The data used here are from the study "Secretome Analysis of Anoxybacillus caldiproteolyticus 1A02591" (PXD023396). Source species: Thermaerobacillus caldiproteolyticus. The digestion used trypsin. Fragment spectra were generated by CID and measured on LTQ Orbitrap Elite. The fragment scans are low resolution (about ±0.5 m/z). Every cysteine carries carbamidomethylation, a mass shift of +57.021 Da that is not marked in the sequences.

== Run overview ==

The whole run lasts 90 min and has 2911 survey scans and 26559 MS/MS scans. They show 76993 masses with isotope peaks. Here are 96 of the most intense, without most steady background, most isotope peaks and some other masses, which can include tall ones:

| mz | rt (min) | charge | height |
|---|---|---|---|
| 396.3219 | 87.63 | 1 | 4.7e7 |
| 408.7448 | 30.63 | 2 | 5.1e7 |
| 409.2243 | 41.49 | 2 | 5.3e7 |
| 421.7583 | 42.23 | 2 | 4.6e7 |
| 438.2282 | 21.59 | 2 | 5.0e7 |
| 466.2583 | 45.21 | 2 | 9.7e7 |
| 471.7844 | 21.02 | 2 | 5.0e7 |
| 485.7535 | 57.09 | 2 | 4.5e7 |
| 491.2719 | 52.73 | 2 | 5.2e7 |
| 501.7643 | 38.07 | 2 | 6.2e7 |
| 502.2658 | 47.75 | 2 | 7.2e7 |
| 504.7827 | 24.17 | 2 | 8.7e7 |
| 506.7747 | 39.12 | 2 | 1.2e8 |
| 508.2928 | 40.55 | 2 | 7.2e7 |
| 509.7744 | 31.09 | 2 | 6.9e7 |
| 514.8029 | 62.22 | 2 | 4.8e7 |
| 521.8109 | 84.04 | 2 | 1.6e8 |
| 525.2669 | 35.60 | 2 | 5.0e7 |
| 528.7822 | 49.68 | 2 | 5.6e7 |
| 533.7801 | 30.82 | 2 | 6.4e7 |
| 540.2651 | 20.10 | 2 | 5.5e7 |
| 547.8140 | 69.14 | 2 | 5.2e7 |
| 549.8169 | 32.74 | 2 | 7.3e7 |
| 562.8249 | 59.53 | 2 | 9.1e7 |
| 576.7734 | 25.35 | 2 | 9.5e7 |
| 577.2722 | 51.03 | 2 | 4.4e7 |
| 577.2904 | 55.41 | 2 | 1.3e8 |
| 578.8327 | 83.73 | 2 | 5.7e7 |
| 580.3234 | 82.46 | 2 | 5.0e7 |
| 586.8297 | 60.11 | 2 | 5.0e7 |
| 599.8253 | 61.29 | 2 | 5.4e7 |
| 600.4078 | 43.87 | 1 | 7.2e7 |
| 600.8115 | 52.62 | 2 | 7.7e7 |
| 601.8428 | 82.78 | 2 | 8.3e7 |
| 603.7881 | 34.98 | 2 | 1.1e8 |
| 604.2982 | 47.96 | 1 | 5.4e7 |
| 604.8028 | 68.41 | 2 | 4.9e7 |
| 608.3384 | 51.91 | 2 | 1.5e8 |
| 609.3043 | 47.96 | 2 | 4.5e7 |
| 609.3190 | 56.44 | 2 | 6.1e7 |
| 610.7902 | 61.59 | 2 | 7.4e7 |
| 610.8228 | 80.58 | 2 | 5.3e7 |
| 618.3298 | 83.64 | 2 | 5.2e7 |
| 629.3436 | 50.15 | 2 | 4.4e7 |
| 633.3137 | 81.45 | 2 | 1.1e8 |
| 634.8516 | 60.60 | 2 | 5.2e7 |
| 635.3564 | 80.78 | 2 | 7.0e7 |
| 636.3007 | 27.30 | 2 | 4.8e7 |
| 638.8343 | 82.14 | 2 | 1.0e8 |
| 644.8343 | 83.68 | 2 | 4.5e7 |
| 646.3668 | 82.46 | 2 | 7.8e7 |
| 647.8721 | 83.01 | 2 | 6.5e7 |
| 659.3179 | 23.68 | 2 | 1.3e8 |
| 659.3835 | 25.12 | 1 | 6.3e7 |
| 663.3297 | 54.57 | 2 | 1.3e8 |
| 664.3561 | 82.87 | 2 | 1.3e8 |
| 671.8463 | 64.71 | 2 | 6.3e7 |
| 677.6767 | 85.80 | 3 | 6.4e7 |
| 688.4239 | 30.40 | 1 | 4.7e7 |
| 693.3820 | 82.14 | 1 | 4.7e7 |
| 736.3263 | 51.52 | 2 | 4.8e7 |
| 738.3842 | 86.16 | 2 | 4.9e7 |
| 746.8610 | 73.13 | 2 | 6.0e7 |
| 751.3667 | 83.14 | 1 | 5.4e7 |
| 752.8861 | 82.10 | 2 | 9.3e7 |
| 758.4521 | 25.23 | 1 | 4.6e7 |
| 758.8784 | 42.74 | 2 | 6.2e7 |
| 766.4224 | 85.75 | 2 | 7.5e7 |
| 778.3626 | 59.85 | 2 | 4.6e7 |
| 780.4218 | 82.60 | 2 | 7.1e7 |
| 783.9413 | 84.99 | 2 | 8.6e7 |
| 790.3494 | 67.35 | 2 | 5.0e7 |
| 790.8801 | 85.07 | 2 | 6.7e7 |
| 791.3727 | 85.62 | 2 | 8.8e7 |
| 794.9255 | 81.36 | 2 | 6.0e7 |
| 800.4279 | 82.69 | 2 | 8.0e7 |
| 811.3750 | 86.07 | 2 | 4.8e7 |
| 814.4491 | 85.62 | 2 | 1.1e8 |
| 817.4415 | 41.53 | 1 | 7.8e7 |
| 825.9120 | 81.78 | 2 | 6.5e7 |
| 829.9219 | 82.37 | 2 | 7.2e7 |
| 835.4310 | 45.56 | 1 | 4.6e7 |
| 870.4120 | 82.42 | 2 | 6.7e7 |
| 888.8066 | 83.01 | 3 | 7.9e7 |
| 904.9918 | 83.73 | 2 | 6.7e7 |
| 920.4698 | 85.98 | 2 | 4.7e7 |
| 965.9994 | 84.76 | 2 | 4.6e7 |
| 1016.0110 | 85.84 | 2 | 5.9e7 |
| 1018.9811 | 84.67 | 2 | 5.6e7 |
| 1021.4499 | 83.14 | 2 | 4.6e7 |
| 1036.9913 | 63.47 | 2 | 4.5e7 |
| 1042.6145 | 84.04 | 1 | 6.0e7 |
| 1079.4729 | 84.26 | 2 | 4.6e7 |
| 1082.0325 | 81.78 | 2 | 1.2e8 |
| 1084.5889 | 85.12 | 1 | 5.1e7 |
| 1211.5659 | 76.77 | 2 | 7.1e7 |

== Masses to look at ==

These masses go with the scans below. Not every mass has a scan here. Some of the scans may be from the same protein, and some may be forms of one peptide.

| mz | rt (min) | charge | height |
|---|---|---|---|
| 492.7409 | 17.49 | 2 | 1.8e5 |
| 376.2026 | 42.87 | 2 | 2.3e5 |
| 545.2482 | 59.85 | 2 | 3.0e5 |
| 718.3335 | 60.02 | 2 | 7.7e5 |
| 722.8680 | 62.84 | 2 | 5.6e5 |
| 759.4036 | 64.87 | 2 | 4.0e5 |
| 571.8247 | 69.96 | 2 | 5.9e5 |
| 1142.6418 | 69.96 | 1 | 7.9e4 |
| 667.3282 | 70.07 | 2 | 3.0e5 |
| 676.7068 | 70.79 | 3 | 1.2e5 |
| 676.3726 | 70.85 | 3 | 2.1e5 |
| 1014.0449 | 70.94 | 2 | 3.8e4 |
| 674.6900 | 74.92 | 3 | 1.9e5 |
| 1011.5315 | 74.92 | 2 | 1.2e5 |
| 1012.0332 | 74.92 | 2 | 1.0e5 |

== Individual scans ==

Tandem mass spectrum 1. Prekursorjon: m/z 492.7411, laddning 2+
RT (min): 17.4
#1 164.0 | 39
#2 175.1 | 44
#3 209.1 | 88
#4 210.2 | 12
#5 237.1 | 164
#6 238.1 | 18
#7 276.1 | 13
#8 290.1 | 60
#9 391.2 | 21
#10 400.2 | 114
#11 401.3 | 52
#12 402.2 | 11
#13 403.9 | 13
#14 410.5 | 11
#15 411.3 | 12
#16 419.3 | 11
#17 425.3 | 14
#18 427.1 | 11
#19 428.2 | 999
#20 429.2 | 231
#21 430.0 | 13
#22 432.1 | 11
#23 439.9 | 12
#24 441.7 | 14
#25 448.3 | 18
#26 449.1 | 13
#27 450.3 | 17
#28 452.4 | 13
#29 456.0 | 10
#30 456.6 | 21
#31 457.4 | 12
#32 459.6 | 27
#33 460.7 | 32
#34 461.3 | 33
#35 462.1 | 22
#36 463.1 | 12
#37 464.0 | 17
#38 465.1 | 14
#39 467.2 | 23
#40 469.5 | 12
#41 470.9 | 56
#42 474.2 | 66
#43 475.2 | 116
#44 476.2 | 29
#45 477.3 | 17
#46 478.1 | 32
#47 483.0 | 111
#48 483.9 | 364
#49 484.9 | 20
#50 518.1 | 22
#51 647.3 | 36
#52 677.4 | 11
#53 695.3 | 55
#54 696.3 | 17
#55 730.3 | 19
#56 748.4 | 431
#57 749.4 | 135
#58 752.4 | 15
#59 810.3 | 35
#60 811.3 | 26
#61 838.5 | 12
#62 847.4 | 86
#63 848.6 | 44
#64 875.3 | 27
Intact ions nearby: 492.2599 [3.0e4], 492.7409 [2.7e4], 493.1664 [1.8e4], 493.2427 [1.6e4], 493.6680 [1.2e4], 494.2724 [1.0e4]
Assignment: HVTEVEDR [0.99]
From: D-3-phosphoglycerate dehydrogenase (HNR31_000011, A0A7V9Z395, Thermaerobacillus caldiproteolyticus)
Marked peaks:
  175.1 y_1
  209.1 a_2
  237.1 b_2
  290.1 y_2
  467.2 b_4
  483.9 precursor-18(2+)
  518.1 y_4
  647.3 y_5
  695.3 b_6
  696.3 b_6 isotope
  748.4 y_6
  749.4 y_6 isotope
  810.3 b_7
  847.4 y_7
  848.6 y_7 isotope

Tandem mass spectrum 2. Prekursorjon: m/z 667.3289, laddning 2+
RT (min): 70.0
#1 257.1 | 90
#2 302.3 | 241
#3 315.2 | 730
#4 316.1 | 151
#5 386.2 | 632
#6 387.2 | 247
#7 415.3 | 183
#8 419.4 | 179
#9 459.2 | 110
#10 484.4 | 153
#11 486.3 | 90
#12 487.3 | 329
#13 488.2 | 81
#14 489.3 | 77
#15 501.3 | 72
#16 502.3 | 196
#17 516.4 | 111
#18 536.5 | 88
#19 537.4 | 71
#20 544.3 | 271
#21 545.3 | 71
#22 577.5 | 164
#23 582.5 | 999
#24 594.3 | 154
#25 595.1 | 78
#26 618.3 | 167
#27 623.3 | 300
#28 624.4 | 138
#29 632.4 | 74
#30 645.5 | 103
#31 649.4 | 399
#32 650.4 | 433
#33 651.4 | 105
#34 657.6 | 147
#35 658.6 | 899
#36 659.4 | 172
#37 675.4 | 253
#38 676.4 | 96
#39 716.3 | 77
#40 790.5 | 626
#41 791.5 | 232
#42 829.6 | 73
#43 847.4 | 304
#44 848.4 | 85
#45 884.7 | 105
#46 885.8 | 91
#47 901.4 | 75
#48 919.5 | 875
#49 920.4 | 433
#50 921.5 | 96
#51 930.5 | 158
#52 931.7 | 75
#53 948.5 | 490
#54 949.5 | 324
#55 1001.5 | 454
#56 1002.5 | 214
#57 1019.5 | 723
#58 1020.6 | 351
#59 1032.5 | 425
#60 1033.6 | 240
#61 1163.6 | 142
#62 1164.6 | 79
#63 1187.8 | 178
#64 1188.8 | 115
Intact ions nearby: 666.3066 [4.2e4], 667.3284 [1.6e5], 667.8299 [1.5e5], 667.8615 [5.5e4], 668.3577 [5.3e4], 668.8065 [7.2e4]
Assignment: GIMLEDGMTAPAK [0.99]
From: Pseudouridine synthase (HNR31_000043, A0A7W0BWD6, Thermaerobacillus caldiproteolyticus)
Marked peaks:
  302.3 b_3
  315.2 y_3
  386.2 y_4
  415.3 b_4
  487.3 y_5
  488.2 y_5 isotope
  516.4 a_5
  544.3 b_5
  545.3 b_5 isotope
  582.5 y_11(2+)
  618.3 y_6
  658.6 precursor-18(2+)
  675.4 y_7
  676.4 y_7 isotope
  716.3 b_7
  790.5 y_8
  791.5 y_8 isotope
  829.6 b_8-18
  847.4 b_8
  848.4 b_8 isotope
  901.4 y_9-18
  919.5 y_9
  920.4 y_9 isotope
  930.5 b_9-18
  931.7 b_9-18 isotope
  948.5 b_9
  949.5 b_9 isotope
  1001.5 b_10-18
  1002.5 b_10-18 isotope
  1019.5 b_10
  1020.6 b_10 isotope
  1032.5 y_10
  1033.6 y_10 isotope
  1163.6 y_11
  1164.6 y_11 isotope

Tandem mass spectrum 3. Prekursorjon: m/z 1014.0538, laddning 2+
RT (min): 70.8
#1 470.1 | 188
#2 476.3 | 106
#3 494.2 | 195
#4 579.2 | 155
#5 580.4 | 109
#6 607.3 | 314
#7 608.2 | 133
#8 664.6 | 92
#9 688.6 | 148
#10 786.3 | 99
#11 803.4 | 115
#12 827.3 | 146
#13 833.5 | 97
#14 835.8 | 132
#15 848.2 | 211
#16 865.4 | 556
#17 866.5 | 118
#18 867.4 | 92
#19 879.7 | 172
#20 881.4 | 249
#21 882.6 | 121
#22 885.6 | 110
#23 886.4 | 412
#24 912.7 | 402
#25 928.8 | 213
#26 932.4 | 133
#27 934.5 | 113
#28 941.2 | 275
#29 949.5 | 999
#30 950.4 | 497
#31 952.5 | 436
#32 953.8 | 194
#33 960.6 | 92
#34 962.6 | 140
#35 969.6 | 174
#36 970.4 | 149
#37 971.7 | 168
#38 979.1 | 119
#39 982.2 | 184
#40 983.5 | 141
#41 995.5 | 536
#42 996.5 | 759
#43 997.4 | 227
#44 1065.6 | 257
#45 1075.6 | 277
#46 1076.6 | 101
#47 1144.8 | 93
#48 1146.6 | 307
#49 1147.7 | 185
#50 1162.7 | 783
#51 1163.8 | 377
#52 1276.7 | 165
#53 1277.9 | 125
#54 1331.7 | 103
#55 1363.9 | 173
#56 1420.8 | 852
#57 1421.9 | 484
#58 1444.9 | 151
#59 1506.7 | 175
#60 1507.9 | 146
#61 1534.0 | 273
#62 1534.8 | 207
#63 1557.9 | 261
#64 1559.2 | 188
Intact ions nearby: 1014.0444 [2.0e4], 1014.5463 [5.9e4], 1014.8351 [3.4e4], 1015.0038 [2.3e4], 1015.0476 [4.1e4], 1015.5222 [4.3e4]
Assignment: AVVSHIGSNPIAGQLLHEGK [0.99]
From: Acetate CoA/acetoacetate CoA-transferase alpha subunit (HNR31_002251, A0A7V9Z7H0, Thermaerobacillus caldiproteolyticus)
Marked peaks:
  470.1 y_4
  476.3 b_5-18
  494.2 b_5
  607.3 b_6
  608.2 b_6 isotope
  865.4 b_9
  866.5 b_9 isotope
  879.7 y_17(2+)
  881.4 y_8
  882.6 y_8 isotope
  912.7 b_18(2+)
  934.5 y_9-18 or a_10
  952.5 y_9
  962.6 b_10
  1065.6 y_10
  1075.6 b_11
  1076.6 b_11 isotope
  1146.6 b_12
  1147.7 b_12 isotope
  1162.7 y_11
  1163.8 y_11 isotope
  1276.7 y_12
  1277.9 y_12 isotope
  1331.7 b_14
  1420.8 y_14
  1421.9 y_14 isotope
  1444.9 b_15
  1534.0 y_15
  1534.8 y_15 isotope
  1557.9 b_16

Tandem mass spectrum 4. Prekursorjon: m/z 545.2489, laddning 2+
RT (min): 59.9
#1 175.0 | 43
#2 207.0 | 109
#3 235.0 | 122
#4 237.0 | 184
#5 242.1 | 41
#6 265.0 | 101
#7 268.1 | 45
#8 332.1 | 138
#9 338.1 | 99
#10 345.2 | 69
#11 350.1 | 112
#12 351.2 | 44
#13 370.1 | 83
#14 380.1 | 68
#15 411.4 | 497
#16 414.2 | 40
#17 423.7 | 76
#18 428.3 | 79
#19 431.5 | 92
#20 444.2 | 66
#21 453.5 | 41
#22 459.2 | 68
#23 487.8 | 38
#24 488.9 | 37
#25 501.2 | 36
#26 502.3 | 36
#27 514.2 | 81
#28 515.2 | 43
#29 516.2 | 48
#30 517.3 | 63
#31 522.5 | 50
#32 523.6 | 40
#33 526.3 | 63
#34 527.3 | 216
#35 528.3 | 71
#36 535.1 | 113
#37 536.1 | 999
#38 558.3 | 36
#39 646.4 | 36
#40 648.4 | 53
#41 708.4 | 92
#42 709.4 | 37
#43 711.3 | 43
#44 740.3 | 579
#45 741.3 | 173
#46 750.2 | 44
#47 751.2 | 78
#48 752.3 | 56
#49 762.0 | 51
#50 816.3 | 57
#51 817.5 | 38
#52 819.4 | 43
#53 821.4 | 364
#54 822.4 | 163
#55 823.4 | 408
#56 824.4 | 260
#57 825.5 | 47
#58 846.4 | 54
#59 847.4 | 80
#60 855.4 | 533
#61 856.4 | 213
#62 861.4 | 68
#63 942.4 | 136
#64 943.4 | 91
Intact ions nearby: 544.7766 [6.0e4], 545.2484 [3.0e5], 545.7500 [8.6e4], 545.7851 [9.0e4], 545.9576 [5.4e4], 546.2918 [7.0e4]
Assignment: FSDPEYGFK [0.90]
From: Heme response regulator HssR (HNR31_000193, A0A7W0BWI2, Thermaerobacillus caldiproteolyticus)
Marked peaks:
  207.0 a_2
  235.0 b_2
  332.1 b_3-18
  350.1 b_3
  351.2 y_3
  428.3 y_7(2+)
  514.2 y_4
  536.1 precursor-18(2+)
  558.3 b_5-18
  711.3 a_6
  740.3 y_6
  741.3 y_6 isotope
  855.4 y_7
  856.4 y_7 isotope
  942.4 y_8
  943.4 b_8

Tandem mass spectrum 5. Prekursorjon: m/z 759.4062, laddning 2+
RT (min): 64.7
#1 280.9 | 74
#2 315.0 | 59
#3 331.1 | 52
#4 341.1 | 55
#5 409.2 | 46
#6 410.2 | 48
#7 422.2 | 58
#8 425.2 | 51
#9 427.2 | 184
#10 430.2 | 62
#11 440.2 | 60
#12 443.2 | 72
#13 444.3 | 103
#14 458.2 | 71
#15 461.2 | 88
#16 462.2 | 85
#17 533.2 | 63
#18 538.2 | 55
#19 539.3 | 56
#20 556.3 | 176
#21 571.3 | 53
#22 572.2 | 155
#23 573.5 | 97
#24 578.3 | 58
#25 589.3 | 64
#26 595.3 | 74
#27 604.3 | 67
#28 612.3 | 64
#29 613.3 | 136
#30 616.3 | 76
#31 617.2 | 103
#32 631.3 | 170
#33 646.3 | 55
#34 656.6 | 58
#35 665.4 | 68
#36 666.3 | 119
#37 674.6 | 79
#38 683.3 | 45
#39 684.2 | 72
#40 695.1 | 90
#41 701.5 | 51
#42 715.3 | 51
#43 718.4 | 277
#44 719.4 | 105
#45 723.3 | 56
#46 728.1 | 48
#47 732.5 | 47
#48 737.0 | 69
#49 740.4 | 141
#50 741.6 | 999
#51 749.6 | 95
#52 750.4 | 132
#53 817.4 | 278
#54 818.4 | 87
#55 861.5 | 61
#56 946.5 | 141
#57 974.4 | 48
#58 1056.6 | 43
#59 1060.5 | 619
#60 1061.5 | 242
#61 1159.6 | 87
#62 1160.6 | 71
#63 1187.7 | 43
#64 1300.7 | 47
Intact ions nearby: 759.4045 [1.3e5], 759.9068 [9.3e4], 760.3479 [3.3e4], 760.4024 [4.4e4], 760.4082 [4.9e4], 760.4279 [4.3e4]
Assignment: VASTVNEVNAAMIAK [0.99]
From: D-3-phosphoglycerate dehydrogenase (HNR31_000011, A0A7V9Z395, Thermaerobacillus caldiproteolyticus)
Marked peaks:
  341.1 b_4-18
  409.2 y_8(2+)
  430.2 a_5
  440.2 b_5-18
  444.3 y_4-18
  458.2 b_5
  462.2 y_4
  533.2 y_5
  572.2 b_6
  604.3 y_6
  631.3 y_12(2+)
  683.3 b_7-18
  684.2 b_7-17
  718.4 y_7
  719.4 y_7 isotope
  750.4 precursor-18(2+)
  817.4 y_8
  818.4 y_8 isotope
  946.5 y_9
  1056.6 b_11
  1060.5 y_10
  1061.5 y_10 isotope
  1159.6 y_11
  1160.6 y_11 isotope
  1300.7 b_13

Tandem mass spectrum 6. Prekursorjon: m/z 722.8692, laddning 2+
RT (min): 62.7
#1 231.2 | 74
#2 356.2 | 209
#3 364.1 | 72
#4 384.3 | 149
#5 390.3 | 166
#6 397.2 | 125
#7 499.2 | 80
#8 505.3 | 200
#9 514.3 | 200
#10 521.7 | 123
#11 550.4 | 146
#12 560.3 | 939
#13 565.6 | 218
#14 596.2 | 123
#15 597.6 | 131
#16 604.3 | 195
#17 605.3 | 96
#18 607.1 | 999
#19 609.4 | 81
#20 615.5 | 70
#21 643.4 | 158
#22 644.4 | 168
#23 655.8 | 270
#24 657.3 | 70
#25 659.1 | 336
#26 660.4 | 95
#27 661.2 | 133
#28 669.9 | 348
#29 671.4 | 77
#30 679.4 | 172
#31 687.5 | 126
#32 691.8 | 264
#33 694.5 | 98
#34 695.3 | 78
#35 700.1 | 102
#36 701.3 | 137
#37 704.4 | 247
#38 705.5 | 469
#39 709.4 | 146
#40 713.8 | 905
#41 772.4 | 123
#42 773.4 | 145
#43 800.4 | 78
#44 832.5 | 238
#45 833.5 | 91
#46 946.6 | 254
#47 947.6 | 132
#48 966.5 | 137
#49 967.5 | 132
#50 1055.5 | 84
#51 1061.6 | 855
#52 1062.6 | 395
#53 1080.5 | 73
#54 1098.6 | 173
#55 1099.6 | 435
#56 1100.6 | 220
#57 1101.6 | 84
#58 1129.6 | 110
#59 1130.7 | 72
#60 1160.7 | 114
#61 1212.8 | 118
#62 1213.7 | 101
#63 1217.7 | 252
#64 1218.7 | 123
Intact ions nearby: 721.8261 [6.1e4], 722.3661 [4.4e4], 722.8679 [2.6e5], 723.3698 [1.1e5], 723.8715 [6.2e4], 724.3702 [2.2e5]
Assignment: AGVGVDNIDVDAATK [0.99]
From: D-3-phosphoglycerate dehydrogenase (HNR31_000011, A0A7V9Z395, Thermaerobacillus caldiproteolyticus)
Marked peaks:
  231.2 y_2-17
  356.2 a_5
  384.3 b_5
  390.3 y_4
  499.2 b_6
  505.3 y_5
  596.2 b_7-17
  604.3 y_6
  605.3 y_6 isotope
  609.4 y_12(2+)
  659.1 y_13(2+)
  687.5 y_14(2+)
  709.4 b_8-17
  713.8 precursor-18(2+)
  832.5 y_8
  833.5 y_8 isotope
  946.6 y_9
  947.6 y_9 isotope
  1055.5 b_11
  1061.6 y_10
  1062.6 y_10 isotope
  1098.6 a_12
  1160.7 y_11
  1217.7 y_12
  1218.7 y_12 isotope

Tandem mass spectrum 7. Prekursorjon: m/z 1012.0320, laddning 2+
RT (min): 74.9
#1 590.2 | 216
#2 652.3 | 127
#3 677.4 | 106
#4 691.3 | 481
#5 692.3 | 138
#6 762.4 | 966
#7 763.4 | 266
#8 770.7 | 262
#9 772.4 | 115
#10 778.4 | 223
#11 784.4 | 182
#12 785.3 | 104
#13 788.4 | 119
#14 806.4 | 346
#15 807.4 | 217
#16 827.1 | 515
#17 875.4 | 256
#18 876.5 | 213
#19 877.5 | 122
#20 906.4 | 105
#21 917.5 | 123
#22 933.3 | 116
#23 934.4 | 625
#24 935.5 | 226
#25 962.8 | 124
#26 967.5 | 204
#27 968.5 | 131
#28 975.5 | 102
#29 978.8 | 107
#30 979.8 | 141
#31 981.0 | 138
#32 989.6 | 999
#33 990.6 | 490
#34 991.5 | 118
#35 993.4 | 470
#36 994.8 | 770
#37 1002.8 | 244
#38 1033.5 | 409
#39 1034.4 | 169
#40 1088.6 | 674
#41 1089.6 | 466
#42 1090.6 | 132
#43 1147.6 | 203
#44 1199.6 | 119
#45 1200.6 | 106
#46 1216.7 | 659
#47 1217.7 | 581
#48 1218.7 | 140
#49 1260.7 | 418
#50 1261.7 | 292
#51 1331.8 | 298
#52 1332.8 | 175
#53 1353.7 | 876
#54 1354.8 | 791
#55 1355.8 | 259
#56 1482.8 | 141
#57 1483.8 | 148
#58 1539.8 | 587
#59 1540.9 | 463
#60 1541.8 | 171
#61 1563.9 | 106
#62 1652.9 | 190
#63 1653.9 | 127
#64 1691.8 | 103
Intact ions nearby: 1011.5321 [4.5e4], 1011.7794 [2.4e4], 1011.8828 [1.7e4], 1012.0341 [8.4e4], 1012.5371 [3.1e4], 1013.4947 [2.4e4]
Assignment: VGNVLGEHQVNIATMQVGR with an M+1 precursor [0.99]
From: D-3-phosphoglycerate dehydrogenase (HNR31_000011, A0A7V9Z395, Thermaerobacillus caldiproteolyticus)
Marked peaks:
  590.2 y_5
  652.3 b_7-17
  677.4 y_12(2+)
  691.3 y_6
  692.3 y_6 isotope
  762.4 y_7
  763.4 y_7 isotope
  778.4 a_8
  788.4 b_8-18
  806.4 b_8
  807.4 b_8 isotope
  827.1 y_15(2+)
  875.4 y_8
  917.5 b_9-17
  934.4 b_9
  935.5 b_9 isotope
  989.6 y_9
  990.6 y_9 isotope
  1002.8 precursor-18(2+)
  1033.5 b_10
  1034.4 b_10 isotope
  1088.6 y_10
  1089.6 y_10 isotope
  1147.6 b_11
  1199.6 y_11-17
  1200.6 y_11-17 isotope
  1216.7 y_11
  1217.7 y_11 isotope
  1260.7 b_12
  1261.7 b_12 isotope
  1331.8 b_13
  1332.8 b_13 isotope
  1353.7 y_12
  1354.8 y_12 isotope
  1482.8 y_13
  1483.8 y_13 isotope
  1539.8 y_14
  1540.9 y_14 isotope
  1563.9 b_15
  1652.9 y_15
  1653.9 y_15 isotope
  1691.8 b_16

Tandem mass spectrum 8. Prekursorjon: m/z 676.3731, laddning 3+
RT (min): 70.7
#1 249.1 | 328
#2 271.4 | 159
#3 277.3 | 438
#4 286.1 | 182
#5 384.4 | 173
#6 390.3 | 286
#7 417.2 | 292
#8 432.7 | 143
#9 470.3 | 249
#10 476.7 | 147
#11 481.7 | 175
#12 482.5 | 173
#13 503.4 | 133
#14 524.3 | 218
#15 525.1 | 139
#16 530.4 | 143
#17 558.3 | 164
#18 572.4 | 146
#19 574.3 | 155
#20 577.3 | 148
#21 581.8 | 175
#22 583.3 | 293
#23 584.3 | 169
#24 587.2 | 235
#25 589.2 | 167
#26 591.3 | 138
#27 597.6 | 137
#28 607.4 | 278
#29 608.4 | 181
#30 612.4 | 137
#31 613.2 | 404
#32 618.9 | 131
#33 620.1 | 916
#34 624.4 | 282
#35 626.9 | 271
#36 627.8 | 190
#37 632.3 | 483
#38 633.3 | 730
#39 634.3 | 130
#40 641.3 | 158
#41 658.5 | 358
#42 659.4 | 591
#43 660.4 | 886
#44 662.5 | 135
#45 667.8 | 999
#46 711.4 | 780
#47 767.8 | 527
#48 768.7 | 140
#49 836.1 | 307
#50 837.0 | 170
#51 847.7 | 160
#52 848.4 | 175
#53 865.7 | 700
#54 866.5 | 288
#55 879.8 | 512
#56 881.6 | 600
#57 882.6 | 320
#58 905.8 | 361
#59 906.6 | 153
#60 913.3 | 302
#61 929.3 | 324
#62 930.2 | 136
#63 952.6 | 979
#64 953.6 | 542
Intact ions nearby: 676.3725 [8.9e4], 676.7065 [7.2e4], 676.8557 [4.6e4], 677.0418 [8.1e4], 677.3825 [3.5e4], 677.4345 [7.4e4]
The same neutral mass as scan 3, at another charge and at about the same time. Shared peaks include that scan's b_6, b_9, y_4, y_8, y_9 and y_17(2+).
Assignment: AVVSHIGSNPIAGQLLHEGK [0.99]
From: Acetate CoA/acetoacetate CoA-transferase alpha subunit (HNR31_002251, A0A7V9Z7H0, Thermaerobacillus caldiproteolyticus)
Marked peaks:
  470.3 y_4
  581.8 y_11(2+)
  583.3 y_5
  607.4 b_6
  767.8 y_15(2+)
  836.1 y_16(2+)
  848.4 b_17(2+) or b_9-17
  865.7 b_9
  879.8 y_17(2+)
  881.6 y_8
  882.6 y_8 isotope
  929.3 y_18(2+)
  952.6 y_9
  953.6 y_9 isotope

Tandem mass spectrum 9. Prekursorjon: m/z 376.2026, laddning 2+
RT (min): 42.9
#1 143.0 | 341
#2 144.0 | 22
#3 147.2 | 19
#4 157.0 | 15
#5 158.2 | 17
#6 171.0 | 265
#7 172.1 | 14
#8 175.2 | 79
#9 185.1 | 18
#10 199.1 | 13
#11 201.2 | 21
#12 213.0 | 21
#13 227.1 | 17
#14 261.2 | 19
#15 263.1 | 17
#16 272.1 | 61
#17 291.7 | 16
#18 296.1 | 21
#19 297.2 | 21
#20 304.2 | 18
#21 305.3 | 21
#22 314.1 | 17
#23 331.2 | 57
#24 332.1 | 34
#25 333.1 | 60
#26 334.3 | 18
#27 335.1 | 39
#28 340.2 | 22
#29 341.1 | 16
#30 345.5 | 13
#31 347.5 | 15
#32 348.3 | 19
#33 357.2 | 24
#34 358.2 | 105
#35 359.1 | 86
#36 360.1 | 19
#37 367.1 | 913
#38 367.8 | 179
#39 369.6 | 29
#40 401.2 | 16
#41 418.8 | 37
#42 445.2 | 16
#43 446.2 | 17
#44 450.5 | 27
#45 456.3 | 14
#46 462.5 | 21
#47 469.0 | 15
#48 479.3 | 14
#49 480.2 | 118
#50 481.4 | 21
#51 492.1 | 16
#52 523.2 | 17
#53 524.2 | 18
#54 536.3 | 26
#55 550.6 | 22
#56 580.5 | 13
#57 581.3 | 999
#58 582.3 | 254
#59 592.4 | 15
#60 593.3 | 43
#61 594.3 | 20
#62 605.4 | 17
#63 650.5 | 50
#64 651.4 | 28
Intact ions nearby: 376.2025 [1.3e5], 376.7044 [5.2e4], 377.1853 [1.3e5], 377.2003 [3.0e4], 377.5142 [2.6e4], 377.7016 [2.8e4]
Assignment: GITFGEK [0.65]; or anything else [0.35]
From: D-3-phosphoglycerate dehydrogenase (HNR31_000011, A0A7V9Z395, Thermaerobacillus caldiproteolyticus), if the peptide is right
Marked peaks:
  143.0 a_2
  171.0 b_2
  272.1 b_3
  333.1 y_3
  367.1 precursor-18(2+)
  480.2 y_4
  481.4 y_4 isotope
  581.3 y_5
  582.3 y_5 isotope

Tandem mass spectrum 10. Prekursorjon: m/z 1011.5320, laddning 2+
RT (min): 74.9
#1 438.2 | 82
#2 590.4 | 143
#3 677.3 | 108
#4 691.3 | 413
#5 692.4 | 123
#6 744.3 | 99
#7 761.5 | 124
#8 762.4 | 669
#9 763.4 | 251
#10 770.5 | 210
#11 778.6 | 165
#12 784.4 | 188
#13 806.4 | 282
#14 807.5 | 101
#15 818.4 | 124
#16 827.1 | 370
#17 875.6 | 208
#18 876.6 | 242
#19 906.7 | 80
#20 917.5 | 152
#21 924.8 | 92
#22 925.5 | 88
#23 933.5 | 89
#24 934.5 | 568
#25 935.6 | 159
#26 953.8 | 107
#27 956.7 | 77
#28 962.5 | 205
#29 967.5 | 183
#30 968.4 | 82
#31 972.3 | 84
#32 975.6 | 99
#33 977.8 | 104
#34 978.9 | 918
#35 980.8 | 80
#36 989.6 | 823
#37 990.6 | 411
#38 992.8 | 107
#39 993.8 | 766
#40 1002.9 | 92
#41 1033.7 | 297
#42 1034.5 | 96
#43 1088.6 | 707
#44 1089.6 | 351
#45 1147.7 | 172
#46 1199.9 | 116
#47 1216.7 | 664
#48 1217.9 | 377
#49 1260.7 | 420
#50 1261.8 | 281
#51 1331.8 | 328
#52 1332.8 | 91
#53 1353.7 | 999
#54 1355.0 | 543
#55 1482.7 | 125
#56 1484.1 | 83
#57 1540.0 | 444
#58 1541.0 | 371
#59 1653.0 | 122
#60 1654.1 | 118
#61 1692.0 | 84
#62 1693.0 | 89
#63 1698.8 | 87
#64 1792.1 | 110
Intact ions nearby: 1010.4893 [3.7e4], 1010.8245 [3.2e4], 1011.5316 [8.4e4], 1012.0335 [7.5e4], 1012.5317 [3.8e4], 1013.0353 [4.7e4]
Assignment: VGNVLGEHQVNIATMQVGR [0.99]
From: D-3-phosphoglycerate dehydrogenase (HNR31_000011, A0A7V9Z395, Thermaerobacillus caldiproteolyticus)
Marked peaks:
  590.4 y_5
  677.3 y_12(2+)
  691.3 y_6
  692.4 y_6 isotope
  761.5 y_14-18(2+)
  762.4 y_7
  763.4 y_7 isotope
  770.5 y_14(2+)
  806.4 b_8
  807.5 b_8 isotope
  827.1 y_15(2+)
  875.6 y_8
  876.6 y_16(2+)
  917.5 b_9-17
  933.5 y_17(2+)
  934.5 b_9
  935.6 b_9 isotope
  989.6 y_9
  990.6 y_9 isotope
  1002.9 precursor-18(2+)
  1088.6 y_10
  1089.6 y_10 isotope
  1147.7 b_11
  1216.7 y_11
  1217.9 y_11 isotope
  1260.7 b_12
  1261.8 b_12 isotope
  1331.8 b_13
  1332.8 b_13 isotope
  1353.7 y_12
  1482.7 y_13
  1540.0 y_14
  1541.0 y_14 isotope
  1653.0 y_15
  1654.1 y_15 isotope
  1692.0 b_16
  1693.0 b_16 isotope

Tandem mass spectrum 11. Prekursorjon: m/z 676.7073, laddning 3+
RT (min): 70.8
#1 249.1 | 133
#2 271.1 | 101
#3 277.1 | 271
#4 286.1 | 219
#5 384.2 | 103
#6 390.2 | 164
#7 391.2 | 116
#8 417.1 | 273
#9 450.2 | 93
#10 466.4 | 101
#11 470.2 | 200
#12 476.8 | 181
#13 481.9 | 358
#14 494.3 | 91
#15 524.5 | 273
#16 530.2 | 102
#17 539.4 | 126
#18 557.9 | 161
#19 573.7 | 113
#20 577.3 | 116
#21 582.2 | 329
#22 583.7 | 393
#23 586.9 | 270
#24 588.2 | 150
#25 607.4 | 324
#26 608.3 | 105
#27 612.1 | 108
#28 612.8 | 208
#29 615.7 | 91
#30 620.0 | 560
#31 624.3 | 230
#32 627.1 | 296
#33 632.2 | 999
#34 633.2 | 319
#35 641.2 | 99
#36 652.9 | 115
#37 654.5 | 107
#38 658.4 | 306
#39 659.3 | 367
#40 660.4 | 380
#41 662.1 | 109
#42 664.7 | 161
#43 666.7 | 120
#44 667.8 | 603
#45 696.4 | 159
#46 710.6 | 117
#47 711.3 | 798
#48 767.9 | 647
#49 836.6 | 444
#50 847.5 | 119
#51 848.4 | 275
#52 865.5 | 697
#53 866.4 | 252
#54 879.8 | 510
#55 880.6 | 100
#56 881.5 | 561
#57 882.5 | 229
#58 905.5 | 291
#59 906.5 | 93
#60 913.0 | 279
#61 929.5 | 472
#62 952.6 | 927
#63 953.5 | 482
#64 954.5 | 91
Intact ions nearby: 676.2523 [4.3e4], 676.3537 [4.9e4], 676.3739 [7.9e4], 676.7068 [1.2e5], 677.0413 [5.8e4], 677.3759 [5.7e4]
Relative to scan 8, this peptide measures about 1.00 Da heavier. Recurring here: that scan's b_6, y_4, y_8, y_9, y_11(2+), y_15(2+), y_17(2+) and y_18(2+).
Assignment: AVVSHIGSN(deam)PIAGQLLHEGK [0.55]; or AVVSHIGSNPIAGQ(deam)LLHEGK [0.20]; or AVVSHIGSNPIAGQLLHEGK with an M+1 precursor [0.15]
Deamidation and a 13C precursor both add about 1 Da.
From: Acetate CoA/acetoacetate CoA-transferase alpha subunit (HNR31_002251, A0A7V9Z7H0, Thermaerobacillus caldiproteolyticus)
Marked peaks (first sequence):
  470.2 y_4
  494.3 b_5
  582.2 y_11(2+)
  607.4 b_6
  608.3 b_6 isotope
  696.4 y_6
  711.3 y_14(2+)
  767.9 y_15(2+)
  836.6 y_16(2+)
  848.4 b_17(2+) or b_9-18
  879.8 y_17(2+)
  881.5 y_8
  882.5 y_8 isotope
  913.0 b_18(2+)
  929.5 y_18(2+)
  952.6 y_9
  953.5 y_9 isotope

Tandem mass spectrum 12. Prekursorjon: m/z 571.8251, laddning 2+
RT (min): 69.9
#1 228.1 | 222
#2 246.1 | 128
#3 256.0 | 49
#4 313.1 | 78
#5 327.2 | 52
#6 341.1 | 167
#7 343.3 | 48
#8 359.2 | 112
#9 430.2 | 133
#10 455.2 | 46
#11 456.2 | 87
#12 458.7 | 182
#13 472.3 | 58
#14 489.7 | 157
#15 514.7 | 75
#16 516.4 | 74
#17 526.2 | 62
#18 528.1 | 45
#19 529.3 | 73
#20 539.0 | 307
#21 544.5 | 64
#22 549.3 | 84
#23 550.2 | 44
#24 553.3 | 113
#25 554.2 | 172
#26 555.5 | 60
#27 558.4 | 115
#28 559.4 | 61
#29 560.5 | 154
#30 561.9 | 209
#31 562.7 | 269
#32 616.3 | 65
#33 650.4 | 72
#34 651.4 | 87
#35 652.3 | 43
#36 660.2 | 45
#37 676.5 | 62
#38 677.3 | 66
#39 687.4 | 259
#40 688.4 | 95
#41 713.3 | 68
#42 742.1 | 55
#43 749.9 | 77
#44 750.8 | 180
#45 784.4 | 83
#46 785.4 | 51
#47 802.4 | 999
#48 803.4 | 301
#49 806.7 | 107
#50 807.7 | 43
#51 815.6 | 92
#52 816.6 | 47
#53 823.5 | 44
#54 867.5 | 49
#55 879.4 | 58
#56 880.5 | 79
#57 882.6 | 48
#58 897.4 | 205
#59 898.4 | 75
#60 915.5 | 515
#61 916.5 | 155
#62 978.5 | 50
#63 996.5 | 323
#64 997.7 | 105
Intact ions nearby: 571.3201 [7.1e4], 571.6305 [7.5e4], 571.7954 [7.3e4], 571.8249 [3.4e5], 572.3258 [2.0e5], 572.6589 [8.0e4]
Assignment: GGIIDEQALVK [0.99]
From: D-3-phosphoglycerate dehydrogenase (HNR31_000011, A0A7V9Z395, Thermaerobacillus caldiproteolyticus)
Marked peaks:
  228.1 b_3
  246.1 y_2
  313.1 a_4
  341.1 b_4
  359.2 y_3
  430.2 y_4
  456.2 b_5
  458.7 y_8(2+)
  558.4 y_5
  562.7 precursor-18(2+)
  687.4 y_6
  688.4 y_6 isotope
  713.3 b_7
  784.4 b_8
  802.4 y_7
  803.4 y_7 isotope
  879.4 b_9-18
  880.5 b_9-17
  897.4 b_9
  915.5 y_8
  916.5 y_8 isotope
  978.5 b_10-18
  996.5 b_10
  997.7 b_10 isotope

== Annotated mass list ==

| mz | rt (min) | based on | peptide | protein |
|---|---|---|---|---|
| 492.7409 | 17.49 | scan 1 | HVTEVEDR | D-3-phosphoglycerate dehydrogenase (A0A7V9Z395) |
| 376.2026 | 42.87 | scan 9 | GITFGEK (uncertain) | D-3-phosphoglycerate dehydrogenase (A0A7V9Z395), if the peptide is right |
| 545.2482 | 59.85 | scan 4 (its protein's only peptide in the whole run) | FSDPEYGFK | Heme response regulator HssR (A0A7W0BWI2) (rests on one peptide) |
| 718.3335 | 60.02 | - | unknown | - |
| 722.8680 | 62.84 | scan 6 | AGVGVDNIDVDAATK | D-3-phosphoglycerate dehydrogenase (A0A7V9Z395) |
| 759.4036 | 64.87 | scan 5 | VASTVNEVNAAMIAK | D-3-phosphoglycerate dehydrogenase (A0A7V9Z395) |
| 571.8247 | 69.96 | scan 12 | GGIIDEQALVK | D-3-phosphoglycerate dehydrogenase (A0A7V9Z395) |
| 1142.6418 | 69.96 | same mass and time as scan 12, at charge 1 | GGIIDEQALVK | D-3-phosphoglycerate dehydrogenase (A0A7V9Z395) |
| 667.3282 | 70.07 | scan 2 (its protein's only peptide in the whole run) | GIMLEDGMTAPAK | Pseudouridine synthase (A0A7W0BWD6) (rests on one peptide) |
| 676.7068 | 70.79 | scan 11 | AVVSHIGSN(deam)PIAGQLLHEGK (uncertain) | Acetate CoA/acetoacetate CoA-transferase alpha subunit (A0A7V9Z7H0) |
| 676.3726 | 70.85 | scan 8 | AVVSHIGSNPIAGQLLHEGK | Acetate CoA/acetoacetate CoA-transferase alpha subunit (A0A7V9Z7H0) |
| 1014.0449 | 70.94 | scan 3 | AVVSHIGSNPIAGQLLHEGK | Acetate CoA/acetoacetate CoA-transferase alpha subunit (A0A7V9Z7H0) |
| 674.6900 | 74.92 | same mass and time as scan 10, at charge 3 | VGNVLGEHQVNIATMQVGR | D-3-phosphoglycerate dehydrogenase (A0A7V9Z395) |
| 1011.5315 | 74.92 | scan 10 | VGNVLGEHQVNIATMQVGR | D-3-phosphoglycerate dehydrogenase (A0A7V9Z395) |
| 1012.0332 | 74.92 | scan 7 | VGNVLGEHQVNIATMQVGR with an M+1 precursor | D-3-phosphoglycerate dehydrogenase (A0A7V9Z395) |

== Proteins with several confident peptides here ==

- Scans 1, 5, 6, 7, 10 and 12: 5 peptides of D-3-phosphoglycerate dehydrogenase (HNR31_000011, A0A7V9Z395, Thermaerobacillus caldiproteolyticus). These scans cover residues 30-37, 69-83, 230-240, 376-390 and 467-485 of its 524 residues. Scan 9 may belong here too.